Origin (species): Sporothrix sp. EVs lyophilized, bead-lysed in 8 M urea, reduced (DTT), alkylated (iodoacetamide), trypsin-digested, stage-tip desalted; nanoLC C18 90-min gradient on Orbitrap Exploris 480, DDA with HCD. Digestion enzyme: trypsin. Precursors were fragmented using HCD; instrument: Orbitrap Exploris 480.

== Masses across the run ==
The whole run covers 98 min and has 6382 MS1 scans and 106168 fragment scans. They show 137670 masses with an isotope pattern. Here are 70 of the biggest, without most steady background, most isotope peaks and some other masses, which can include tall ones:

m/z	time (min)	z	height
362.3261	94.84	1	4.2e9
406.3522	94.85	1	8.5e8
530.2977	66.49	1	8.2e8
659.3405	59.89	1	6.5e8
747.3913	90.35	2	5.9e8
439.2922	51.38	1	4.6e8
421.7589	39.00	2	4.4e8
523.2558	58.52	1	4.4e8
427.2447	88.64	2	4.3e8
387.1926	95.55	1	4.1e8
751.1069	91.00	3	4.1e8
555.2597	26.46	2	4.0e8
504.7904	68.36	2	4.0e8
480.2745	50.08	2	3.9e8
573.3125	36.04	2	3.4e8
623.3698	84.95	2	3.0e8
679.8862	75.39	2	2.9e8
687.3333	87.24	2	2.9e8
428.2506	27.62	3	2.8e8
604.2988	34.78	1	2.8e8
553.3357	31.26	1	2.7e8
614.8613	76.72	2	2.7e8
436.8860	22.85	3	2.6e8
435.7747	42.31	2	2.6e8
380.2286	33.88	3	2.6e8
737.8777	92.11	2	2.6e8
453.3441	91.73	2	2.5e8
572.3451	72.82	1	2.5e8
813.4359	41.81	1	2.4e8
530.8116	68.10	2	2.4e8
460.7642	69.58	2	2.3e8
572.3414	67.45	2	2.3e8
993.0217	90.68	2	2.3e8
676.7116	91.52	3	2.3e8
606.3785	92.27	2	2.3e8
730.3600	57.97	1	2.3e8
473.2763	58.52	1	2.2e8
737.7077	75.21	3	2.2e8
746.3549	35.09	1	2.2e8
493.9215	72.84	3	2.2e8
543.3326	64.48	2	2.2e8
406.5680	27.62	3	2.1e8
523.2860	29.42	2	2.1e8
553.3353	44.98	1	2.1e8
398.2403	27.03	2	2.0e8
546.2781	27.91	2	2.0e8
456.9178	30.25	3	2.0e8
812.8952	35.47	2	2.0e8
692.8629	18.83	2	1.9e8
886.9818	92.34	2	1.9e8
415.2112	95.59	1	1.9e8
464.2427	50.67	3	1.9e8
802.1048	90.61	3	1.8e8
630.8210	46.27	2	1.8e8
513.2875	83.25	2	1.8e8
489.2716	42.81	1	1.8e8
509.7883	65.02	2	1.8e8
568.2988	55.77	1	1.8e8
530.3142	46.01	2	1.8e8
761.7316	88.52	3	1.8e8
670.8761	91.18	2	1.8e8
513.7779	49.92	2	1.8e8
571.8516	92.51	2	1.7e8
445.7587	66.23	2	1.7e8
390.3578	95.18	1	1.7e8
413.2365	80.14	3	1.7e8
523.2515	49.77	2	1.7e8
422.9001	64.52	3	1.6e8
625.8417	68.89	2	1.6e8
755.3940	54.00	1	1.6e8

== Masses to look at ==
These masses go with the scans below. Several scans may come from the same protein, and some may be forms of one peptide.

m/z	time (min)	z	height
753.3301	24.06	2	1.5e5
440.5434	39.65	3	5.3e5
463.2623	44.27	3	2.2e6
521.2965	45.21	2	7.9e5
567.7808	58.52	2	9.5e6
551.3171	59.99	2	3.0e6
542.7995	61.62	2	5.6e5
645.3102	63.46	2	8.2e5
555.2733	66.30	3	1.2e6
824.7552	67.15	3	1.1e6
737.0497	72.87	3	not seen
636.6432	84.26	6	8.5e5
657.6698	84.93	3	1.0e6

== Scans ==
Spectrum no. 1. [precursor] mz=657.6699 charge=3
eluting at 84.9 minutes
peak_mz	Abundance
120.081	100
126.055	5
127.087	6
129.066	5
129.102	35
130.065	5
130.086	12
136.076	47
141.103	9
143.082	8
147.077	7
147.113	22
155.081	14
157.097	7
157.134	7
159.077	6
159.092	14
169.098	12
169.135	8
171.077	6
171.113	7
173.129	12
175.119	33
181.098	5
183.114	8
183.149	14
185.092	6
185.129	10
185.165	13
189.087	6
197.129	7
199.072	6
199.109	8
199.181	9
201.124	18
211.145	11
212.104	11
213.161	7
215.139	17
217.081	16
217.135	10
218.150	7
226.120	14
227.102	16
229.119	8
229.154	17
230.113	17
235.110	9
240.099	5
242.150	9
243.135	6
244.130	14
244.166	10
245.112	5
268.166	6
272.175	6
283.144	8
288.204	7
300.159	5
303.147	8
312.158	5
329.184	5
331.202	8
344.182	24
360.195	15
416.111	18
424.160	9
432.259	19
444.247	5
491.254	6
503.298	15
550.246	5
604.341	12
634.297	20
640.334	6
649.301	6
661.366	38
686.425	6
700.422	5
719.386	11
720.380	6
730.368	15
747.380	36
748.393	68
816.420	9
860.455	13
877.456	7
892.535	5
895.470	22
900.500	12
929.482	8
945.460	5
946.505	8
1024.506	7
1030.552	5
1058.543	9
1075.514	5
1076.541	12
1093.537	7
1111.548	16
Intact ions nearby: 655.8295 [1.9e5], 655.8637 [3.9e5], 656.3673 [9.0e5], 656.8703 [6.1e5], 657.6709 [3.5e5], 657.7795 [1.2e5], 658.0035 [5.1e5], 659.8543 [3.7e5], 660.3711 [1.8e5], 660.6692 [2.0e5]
ID: DNHGPLIISEFSGTAGSLR
Confidence: 99%
Peak assignments: {"120.081": "immonium F", "175.119": "y1", "212.104": "internal GTA-H2O", "230.113": "internal GTA", "268.166": "internal GPL", "288.204": "y2", "329.184": "internal AGSL", "424.160": "b4", "432.259": "y4", "503.298": "y5", "604.341": "y6", "634.297": "b6", "661.366": "y7", "719.386": "a7", "747.380": "b7", "748.393": "y8", "860.455": "b8", "877.456": "y9-H2O", "895.470": "y9", "929.482": "b9-H2O", "1024.506": "y10", "1058.543": "b10-H2O", "1076.541": "b10", "1093.537": "y11-H2O", "1111.548": "y11"}

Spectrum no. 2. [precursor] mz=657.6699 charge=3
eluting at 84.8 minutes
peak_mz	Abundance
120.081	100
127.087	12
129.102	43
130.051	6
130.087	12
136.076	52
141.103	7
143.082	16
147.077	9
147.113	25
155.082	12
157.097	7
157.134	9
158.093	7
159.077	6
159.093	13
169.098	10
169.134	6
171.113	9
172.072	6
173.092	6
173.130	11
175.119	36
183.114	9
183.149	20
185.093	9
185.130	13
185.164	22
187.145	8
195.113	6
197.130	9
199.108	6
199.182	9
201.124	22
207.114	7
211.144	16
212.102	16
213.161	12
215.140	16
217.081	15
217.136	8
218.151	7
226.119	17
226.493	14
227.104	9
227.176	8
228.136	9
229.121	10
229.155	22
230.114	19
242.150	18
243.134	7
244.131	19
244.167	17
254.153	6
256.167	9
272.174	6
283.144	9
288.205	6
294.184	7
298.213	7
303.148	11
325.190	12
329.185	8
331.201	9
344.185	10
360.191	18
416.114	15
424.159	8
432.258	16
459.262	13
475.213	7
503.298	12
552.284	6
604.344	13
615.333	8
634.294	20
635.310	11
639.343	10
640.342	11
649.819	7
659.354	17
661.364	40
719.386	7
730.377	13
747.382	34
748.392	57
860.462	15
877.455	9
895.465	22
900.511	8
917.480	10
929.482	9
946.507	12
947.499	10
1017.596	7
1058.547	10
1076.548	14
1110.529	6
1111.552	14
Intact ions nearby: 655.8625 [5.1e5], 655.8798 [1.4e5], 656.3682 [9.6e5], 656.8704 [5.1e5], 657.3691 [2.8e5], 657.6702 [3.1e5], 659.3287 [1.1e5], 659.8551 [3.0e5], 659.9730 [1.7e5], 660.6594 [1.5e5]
The same precursor as scan 1 and at about the same time. The peaks in common include that scan's y2, y4, y5, y6, y7, y8, y9 and y11.
ID: DNHGPLIISEFSGTAGSLR
Confidence: 99%
Peak assignments: {"120.081": "immonium F", "158.093": "y1-NH3", "175.119": "y1", "212.102": "internal GTA-H2O", "230.114": "internal GTA", "288.205": "y2", "329.185": "internal AGSL", "424.159": "b4", "432.258": "y4", "503.298": "y5", "604.344": "y6", "634.294": "b6", "661.364": "y7", "719.386": "a7", "730.377": "y8-H2O", "747.382": "b7", "748.392": "y8", "860.462": "b8", "877.455": "y9-H2O", "895.465": "y9", "929.482": "b9-H2O", "947.499": "b9", "1076.548": "b10", "1111.552": "y11"}

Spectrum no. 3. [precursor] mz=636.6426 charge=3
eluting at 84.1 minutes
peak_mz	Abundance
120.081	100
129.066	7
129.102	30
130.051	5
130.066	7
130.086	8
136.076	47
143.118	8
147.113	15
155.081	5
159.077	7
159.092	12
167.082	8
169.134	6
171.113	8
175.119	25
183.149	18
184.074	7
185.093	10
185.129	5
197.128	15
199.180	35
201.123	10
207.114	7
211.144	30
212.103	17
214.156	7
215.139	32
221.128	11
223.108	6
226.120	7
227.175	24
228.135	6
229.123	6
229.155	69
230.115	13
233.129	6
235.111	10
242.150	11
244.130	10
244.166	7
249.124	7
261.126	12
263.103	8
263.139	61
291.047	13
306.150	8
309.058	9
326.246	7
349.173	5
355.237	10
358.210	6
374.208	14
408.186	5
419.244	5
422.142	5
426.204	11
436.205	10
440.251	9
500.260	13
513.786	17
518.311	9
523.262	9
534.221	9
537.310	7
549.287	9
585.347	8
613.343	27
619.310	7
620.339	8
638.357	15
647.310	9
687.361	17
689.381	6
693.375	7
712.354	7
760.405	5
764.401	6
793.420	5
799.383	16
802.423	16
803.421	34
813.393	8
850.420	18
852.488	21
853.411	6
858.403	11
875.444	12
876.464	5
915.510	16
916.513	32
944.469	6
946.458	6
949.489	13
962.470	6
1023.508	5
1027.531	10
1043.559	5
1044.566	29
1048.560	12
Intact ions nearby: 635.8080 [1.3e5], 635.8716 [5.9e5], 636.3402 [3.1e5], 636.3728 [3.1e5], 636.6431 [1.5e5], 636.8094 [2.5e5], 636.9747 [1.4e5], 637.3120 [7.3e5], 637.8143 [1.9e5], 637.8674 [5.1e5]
ID: RGQSALFDSFSYLSSDK
Confidence: 99%
Peak assignments: {"120.081": "immonium F", "129.102": "y1-H2O", "130.086": "y1-NH3", "136.076": "immonium Y", "147.113": "y1", "244.130": "y2-H2O", "349.173": "y3", "436.205": "y4", "500.260": "b5", "549.287": "y5", "585.347": "a6", "613.343": "b6", "712.354": "y6", "760.405": "b7", "799.383": "y7", "858.403": "b8-NH3", "875.444": "b8", "944.469": "b9-H2O", "946.458": "y8", "962.470": "b9"}

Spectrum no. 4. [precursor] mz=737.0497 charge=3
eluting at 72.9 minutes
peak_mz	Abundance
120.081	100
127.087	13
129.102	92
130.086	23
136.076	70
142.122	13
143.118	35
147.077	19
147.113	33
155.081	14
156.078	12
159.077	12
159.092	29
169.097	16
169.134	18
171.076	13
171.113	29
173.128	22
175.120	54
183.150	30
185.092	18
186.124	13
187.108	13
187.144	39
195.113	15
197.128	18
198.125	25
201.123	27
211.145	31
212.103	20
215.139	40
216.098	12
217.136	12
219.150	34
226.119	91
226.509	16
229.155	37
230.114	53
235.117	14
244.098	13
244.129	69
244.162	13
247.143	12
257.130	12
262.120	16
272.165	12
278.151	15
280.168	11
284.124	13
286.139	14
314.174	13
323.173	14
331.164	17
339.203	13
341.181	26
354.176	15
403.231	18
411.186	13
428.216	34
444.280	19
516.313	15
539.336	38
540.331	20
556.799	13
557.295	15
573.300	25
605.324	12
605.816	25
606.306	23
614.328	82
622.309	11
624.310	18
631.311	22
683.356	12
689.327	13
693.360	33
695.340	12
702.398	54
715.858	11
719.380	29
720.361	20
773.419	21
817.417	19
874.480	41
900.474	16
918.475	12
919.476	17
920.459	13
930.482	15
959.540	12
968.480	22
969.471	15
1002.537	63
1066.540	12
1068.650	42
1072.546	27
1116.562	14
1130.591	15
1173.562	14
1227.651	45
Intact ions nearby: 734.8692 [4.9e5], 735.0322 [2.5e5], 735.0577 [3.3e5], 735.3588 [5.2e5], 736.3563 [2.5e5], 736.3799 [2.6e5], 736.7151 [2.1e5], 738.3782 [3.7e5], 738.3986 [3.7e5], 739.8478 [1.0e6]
ID: no reliable match
Several fragments fit a peptide of similar m/z: FVPQQTAWIVER (2+, m/z 737.40): y1 175.120, b2 247.143, y3 403.231, y4 516.313, y5 702.398, y7 874.480, y8 1002.537, y9 1130.591, y10 1227.651

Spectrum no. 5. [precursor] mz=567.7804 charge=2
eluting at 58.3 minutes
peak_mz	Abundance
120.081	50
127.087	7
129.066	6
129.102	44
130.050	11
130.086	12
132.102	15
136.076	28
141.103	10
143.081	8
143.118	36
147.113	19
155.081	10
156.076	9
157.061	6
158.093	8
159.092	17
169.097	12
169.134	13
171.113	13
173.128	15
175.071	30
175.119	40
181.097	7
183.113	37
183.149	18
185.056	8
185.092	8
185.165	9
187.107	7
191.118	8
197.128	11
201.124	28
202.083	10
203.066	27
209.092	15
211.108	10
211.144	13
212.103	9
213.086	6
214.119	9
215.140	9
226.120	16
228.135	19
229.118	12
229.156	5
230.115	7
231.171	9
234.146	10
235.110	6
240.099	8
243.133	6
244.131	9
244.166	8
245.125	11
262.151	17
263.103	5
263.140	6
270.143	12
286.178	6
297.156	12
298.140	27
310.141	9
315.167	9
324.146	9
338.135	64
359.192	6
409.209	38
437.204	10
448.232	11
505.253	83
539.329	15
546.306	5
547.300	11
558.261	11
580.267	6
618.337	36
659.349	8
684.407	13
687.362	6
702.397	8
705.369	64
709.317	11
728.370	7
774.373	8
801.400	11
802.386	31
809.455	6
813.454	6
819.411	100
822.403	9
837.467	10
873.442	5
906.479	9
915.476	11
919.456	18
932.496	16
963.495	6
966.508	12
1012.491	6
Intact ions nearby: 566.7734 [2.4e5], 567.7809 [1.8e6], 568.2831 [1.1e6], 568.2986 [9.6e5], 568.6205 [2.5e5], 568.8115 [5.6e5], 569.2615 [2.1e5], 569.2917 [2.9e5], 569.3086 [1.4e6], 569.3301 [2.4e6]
ID: DSLNSLGWSR
Confidence: 99%
Peak assignments: {"158.093": "y1-NH3", "159.092": "immonium W", "175.071": "a2", "175.119": "y1", "185.056": "b2-H2O", "203.066": "b2", "245.125": "y2-NH3", "262.151": "y2", "297.156": "internal SLN-H2O", "298.140": "b3-H2O", "315.167": "internal SLN", "448.232": "y3", "505.253": "y4", "618.337": "y5", "687.362": "y6-H2O", "705.369": "y6", "801.400": "y7-H2O", "802.386": "y7-NH3", "819.411": "y7", "915.476": "y8-NH3", "932.496": "y8"}

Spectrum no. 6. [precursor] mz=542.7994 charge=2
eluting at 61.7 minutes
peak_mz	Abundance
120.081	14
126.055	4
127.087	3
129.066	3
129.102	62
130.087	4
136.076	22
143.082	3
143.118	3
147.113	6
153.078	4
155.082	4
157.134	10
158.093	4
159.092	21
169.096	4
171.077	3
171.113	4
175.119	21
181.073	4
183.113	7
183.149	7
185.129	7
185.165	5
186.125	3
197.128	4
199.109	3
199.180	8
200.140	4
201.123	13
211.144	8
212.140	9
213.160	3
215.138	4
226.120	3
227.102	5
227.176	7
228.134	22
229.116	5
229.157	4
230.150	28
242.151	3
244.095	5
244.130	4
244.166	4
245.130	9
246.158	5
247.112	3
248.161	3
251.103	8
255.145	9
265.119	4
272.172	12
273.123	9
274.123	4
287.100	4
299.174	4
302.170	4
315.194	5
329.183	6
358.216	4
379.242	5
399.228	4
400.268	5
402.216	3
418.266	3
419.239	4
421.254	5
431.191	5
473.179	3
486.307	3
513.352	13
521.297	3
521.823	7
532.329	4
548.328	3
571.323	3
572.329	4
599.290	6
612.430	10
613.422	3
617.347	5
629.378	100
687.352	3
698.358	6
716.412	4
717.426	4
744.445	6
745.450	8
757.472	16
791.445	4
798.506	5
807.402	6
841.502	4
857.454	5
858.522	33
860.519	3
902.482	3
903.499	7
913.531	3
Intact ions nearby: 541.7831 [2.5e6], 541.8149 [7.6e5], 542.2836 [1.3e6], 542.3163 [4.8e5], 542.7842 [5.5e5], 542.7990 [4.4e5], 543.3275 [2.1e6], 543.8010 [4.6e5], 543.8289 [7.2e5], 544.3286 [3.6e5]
ID: (carb)-GADWVLKPR
Confidence: 35%
Peak assignments: {"158.093": "y1-NH3", "159.092": "immonium W", "175.119": "y1", "255.145": "y2-NH3", "272.172": "y2", "287.100": "b3", "400.268": "y3", "473.179": "b4", "513.352": "y4", "798.506": "y6", "913.531": "y7"}

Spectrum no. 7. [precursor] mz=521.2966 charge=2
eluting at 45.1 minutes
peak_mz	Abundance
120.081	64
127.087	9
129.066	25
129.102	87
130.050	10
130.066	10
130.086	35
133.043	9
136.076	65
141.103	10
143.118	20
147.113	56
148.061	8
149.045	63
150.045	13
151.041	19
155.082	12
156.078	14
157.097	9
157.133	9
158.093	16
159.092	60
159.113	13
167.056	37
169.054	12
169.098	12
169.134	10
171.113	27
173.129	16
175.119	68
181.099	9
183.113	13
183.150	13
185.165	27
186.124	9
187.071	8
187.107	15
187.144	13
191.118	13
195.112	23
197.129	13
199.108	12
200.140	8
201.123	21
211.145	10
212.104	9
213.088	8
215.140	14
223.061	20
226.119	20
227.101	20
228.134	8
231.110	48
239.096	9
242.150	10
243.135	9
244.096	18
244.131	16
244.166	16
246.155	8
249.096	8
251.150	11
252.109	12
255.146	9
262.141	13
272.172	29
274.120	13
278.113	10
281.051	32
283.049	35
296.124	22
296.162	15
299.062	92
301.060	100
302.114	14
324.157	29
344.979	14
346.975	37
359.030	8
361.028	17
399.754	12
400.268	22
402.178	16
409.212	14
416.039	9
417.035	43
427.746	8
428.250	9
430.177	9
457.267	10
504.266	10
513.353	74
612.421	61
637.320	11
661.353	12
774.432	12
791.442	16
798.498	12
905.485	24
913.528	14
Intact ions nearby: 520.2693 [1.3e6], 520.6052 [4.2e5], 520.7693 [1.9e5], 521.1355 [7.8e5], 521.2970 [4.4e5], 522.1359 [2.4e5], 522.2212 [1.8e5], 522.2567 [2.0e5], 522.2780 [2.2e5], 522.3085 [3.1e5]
ID: GADWVLKPR
Confidence: 99%
Peak assignments: {"129.066": "b2", "158.093": "y1-NH3", "159.092": "immonium W", "175.119": "y1", "244.096": "b3", "255.146": "y2-NH3", "272.172": "y2", "399.754": "y6^2", "400.268": "y3", "402.178": "a4", "430.177": "b4", "457.267": "y7^2", "513.353": "y4", "612.421": "y5", "798.498": "y6", "913.528": "y7"}

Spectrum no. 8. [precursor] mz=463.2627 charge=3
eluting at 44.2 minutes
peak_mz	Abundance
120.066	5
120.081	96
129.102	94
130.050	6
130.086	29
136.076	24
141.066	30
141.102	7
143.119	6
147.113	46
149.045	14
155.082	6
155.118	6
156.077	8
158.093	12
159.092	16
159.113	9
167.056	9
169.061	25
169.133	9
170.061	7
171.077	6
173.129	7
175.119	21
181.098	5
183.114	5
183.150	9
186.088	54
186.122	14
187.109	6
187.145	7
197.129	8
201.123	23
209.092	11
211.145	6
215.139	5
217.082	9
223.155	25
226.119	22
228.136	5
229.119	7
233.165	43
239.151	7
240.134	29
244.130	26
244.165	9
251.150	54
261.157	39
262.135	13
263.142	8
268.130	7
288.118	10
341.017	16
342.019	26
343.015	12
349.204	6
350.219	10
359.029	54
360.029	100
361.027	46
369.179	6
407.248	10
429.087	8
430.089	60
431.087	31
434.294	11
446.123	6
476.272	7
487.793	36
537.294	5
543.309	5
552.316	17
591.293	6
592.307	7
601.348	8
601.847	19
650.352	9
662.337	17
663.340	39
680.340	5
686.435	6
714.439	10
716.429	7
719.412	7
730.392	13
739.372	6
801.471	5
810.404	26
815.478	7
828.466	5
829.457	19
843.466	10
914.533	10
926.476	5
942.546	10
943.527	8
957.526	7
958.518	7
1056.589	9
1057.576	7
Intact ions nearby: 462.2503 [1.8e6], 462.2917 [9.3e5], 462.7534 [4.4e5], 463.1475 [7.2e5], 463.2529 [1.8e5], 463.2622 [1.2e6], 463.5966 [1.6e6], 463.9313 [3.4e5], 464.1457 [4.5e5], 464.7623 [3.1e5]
ID: ANVEVRPTFINK
Confidence: 99%
Peak assignments: {"120.081": "immonium F", "129.102": "y1-H2O", "130.086": "y1-NH3", "147.113": "y1", "158.093": "a2", "169.061": "b2-NH3", "186.088": "b2", "244.130": "y2-NH3", "261.157": "y2", "268.130": "b3-NH3", "487.793": "y8^2", "543.309": "y9-H2O^2", "552.316": "y9^2", "601.847": "y10^2", "650.352": "y11-NH3^2", "719.412": "y6"}

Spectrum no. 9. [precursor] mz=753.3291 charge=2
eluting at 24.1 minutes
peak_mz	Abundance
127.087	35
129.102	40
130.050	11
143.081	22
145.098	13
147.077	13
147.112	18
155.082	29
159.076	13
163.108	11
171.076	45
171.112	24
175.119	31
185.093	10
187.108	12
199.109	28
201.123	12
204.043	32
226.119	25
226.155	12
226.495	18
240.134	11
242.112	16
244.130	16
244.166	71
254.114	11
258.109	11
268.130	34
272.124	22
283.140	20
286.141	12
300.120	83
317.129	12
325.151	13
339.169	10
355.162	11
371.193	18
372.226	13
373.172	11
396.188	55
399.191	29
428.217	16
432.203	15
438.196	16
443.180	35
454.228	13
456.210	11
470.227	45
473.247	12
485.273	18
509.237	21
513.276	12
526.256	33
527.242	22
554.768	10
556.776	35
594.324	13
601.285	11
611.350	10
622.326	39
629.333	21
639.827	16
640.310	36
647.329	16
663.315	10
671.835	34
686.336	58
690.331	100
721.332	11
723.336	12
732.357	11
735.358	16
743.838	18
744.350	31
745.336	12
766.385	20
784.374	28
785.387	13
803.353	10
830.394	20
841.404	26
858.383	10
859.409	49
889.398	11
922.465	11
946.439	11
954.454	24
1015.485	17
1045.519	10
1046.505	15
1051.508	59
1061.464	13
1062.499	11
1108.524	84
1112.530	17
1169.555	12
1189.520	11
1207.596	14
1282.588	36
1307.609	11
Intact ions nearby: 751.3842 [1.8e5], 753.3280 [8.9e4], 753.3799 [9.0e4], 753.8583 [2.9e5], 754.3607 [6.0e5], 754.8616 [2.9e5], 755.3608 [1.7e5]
ID: (carb)-C(cam)LQSDPDSKPC(cam)R
Confidence: 40%
Peak assignments: {"175.119": "y1", "204.043": "b1", "317.129": "b2", "373.172": "y6-NH3^2", "432.203": "y3", "647.329": "y5", "744.350": "y6-H2O", "745.336": "y6-NH3", "841.404": "y7-H2O", "859.409": "y7", "1061.464": "y9", "1189.520": "y10"}

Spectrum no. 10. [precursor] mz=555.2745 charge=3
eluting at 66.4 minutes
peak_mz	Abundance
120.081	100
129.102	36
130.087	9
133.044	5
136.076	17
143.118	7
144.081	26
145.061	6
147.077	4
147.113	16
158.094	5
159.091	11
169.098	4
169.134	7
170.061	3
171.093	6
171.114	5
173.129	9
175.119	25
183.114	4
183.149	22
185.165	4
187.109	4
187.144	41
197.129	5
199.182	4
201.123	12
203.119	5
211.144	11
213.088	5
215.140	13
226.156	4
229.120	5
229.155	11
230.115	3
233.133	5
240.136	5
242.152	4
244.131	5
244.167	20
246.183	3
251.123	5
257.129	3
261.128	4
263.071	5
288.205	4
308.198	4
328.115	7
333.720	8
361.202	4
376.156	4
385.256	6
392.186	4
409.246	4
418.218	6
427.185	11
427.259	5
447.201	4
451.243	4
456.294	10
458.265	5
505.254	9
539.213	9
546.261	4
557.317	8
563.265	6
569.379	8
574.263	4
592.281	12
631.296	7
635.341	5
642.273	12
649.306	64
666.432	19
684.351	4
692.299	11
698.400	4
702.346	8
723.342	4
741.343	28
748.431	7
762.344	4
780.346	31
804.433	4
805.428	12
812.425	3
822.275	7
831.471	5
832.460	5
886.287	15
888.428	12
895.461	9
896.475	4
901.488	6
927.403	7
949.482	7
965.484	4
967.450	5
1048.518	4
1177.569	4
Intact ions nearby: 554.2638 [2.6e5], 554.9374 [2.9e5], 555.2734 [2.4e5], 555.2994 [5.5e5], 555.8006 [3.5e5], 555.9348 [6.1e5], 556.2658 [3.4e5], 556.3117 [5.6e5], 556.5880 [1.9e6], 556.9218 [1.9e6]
ID: unidentified

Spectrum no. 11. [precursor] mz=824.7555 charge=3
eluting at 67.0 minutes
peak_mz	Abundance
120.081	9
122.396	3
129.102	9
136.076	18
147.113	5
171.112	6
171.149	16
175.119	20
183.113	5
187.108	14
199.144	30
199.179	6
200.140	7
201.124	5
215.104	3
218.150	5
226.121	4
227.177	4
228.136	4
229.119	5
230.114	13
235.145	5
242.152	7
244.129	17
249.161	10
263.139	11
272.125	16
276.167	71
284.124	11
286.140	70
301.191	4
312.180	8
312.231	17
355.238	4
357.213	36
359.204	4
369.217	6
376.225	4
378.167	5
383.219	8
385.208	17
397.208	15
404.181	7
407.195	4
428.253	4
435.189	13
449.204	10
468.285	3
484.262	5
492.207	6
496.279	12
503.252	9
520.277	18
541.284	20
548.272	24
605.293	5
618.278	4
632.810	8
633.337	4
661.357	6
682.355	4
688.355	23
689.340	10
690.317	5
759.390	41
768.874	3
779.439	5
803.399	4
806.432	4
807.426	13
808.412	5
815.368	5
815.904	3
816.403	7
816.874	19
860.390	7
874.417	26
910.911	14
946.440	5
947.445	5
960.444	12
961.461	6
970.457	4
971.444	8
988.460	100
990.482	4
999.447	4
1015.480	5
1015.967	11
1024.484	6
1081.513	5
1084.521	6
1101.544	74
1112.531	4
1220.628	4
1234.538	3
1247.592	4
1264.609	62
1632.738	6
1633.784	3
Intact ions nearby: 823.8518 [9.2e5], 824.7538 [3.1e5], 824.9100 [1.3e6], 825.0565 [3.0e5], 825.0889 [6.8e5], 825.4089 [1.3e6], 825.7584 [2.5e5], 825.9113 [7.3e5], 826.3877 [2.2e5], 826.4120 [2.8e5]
ID: VVLIQVTSPTSIEEDRDNEEAK
Confidence: 90%
Peak assignments: {"129.102": "y1-H2O", "147.113": "y1", "171.149": "a2", "199.144": "b2", "200.140": "y2-H2O", "201.124": "y2-NH3", "218.150": "y2", "312.231": "b3", "816.874": "y14^2", "860.390": "y15^2", "910.911": "y16^2", "960.444": "y17^2", "1015.480": "y18-H2O^2", "1015.967": "y18-NH3^2", "1024.484": "y18^2", "1632.738": "y14"}

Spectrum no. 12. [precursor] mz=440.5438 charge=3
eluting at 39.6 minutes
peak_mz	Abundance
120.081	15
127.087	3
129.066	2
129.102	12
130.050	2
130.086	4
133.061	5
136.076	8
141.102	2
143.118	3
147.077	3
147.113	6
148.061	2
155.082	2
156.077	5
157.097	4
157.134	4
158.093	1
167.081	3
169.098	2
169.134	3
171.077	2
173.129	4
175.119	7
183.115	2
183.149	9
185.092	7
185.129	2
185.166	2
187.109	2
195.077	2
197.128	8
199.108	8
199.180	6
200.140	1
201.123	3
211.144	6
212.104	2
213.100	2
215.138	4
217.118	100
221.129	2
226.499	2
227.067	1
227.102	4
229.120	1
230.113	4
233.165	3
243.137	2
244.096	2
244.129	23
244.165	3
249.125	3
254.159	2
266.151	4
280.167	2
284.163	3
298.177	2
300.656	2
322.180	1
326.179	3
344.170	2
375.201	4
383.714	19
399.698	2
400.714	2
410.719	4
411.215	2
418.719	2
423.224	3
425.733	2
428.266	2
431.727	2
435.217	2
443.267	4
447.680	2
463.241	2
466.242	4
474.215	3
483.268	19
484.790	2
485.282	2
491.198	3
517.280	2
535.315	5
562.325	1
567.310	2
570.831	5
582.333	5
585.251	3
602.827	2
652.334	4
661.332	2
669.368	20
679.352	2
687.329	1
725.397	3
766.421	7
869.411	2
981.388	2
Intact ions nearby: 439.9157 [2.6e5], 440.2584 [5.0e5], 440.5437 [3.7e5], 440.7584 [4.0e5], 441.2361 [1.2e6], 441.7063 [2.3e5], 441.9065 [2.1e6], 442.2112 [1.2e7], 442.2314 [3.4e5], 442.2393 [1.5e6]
ID: DQEFLSHHLGH
Confidence: 90%
Peak assignments: {"120.081": "immonium F", "156.077": "y1", "213.100": "y2", "227.067": "b2-NH3", "244.096": "b2", "300.656": "y5^2", "326.179": "y3", "344.170": "y6^2", "400.714": "y7^2", "463.241": "y4", "687.329": "y6"}

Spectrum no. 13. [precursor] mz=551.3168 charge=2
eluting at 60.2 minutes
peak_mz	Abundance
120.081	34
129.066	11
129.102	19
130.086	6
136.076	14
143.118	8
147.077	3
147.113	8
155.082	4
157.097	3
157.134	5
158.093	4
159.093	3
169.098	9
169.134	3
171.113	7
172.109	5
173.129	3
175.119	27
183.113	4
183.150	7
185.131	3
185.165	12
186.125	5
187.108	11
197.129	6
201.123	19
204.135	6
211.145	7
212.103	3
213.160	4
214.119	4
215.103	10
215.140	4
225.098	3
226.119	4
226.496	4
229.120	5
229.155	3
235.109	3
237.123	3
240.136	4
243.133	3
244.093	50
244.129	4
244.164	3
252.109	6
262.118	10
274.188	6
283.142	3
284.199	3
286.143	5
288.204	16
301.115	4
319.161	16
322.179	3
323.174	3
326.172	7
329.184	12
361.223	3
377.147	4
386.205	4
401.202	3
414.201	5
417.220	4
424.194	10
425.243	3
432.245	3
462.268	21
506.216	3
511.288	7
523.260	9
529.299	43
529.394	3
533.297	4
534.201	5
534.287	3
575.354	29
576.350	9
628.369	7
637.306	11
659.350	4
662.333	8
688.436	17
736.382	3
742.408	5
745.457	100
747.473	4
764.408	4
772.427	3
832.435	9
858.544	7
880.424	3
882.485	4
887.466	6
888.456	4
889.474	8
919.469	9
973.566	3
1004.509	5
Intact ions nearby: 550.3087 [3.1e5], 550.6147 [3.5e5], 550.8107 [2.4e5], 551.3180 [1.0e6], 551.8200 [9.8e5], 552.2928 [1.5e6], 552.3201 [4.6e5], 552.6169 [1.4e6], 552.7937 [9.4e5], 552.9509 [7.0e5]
ID: AGDIGLITSVR
Confidence: 99%
Peak assignments: {"129.066": "b2", "158.093": "y1-NH3", "175.119": "y1", "244.093": "b3", "274.188": "y2", "284.199": "internal IGL", "361.223": "y3", "386.205": "a5", "414.201": "b5", "462.268": "y4", "575.354": "y5", "688.436": "y6", "745.457": "y7", "858.544": "y8", "973.566": "y9"}
Further peaks fit a co-eluting peptide: HSAQVNVSGIQMDLR (3+, m/z 552.28): b2 225.098, y2 288.204, b4 424.194, b5 523.260, b6 637.306, y5 662.333, y7 832.435, b9 880.424, y8 919.469

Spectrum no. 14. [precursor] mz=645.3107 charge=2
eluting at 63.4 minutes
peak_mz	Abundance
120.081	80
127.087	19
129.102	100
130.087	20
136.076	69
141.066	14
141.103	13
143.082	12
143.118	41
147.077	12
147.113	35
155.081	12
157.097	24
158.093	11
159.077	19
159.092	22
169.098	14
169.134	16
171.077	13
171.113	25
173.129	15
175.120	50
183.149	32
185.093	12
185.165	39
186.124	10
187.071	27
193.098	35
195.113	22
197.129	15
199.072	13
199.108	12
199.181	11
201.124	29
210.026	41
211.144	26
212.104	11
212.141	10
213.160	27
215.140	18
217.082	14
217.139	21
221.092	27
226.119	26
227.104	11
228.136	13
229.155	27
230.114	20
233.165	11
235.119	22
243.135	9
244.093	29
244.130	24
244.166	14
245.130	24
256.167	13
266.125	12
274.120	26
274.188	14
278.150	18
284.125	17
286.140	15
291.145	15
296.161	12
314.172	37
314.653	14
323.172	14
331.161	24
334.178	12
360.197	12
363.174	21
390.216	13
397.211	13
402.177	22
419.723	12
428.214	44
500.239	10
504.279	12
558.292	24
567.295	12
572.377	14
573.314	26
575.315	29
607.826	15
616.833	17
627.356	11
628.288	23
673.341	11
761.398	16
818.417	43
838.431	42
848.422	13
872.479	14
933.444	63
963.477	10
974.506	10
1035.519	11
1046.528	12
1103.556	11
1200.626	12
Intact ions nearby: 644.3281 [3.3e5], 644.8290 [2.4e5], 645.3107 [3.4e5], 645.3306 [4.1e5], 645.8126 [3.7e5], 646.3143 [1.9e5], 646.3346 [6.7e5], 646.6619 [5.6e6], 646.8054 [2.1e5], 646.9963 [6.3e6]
ID: GEGIDGWATEVR
Confidence: 99%
Peak assignments: {"158.093": "y1-NH3", "159.077": "a2", "159.092": "immonium W", "175.120": "y1", "187.071": "b2", "244.093": "b3", "274.188": "y2", "504.279": "y4", "558.292": "y5-NH3", "575.315": "y5", "761.398": "y6", "818.417": "y7", "933.444": "y8", "1046.528": "y9", "1103.556": "y10"}

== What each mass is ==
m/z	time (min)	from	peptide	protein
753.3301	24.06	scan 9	(carb)-C(cam)LQSDPDSKPC(cam)R (only a guess)	J domain-containing protein (A0ABP0D2E4), if the peptide is right
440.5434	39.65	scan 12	DQEFLSHHLGH	a variant or close relative of Trehalose-phosphatase (A0ABP0BBH4)
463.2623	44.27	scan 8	ANVEVRPTFINK	Trehalose-phosphatase (A0ABP0BBH4)
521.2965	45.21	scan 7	GADWVLKPR	a variant or close relative of Trehalose-phosphatase (A0ABP0BBH4)
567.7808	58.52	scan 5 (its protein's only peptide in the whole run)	DSLNSLGWSR	SFT2 (rests on one peptide)
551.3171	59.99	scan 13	AGDIGLITSVR	Trehalose-phosphatase (A0ABP0BBH4)
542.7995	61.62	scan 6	(carb)-GADWVLKPR (only a guess)	a variant or close relative of Trehalose-phosphatase (A0ABP0BBH4), if the peptide is right
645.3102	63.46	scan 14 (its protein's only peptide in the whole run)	GEGIDGWATEVR	SKY1 (rests on one peptide)
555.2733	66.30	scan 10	unknown	-
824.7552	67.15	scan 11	VVLIQVTSPTSIEEDRDNEEAK	Trehalose-phosphatase (A0ABP0BBH4)
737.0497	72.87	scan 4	unknown	-
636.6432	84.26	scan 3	RGQSALFDSFSYLSSDK	Trehalose-phosphatase (A0ABP0BBH4)
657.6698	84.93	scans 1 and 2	DNHGPLIISEFSGTAGSLR	Trehalose-phosphatase (A0ABP0BBH4)

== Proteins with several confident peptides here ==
- Scans 1, 2, 3, 7, 8, 11, 12 and 13: 7 peptides of Trehalose-phosphatase (SEUCBS140593_003046, A0ABP0BBH4, Sporothrix eucalyptigena) or of its close relatives. Scan 6 may belong here too.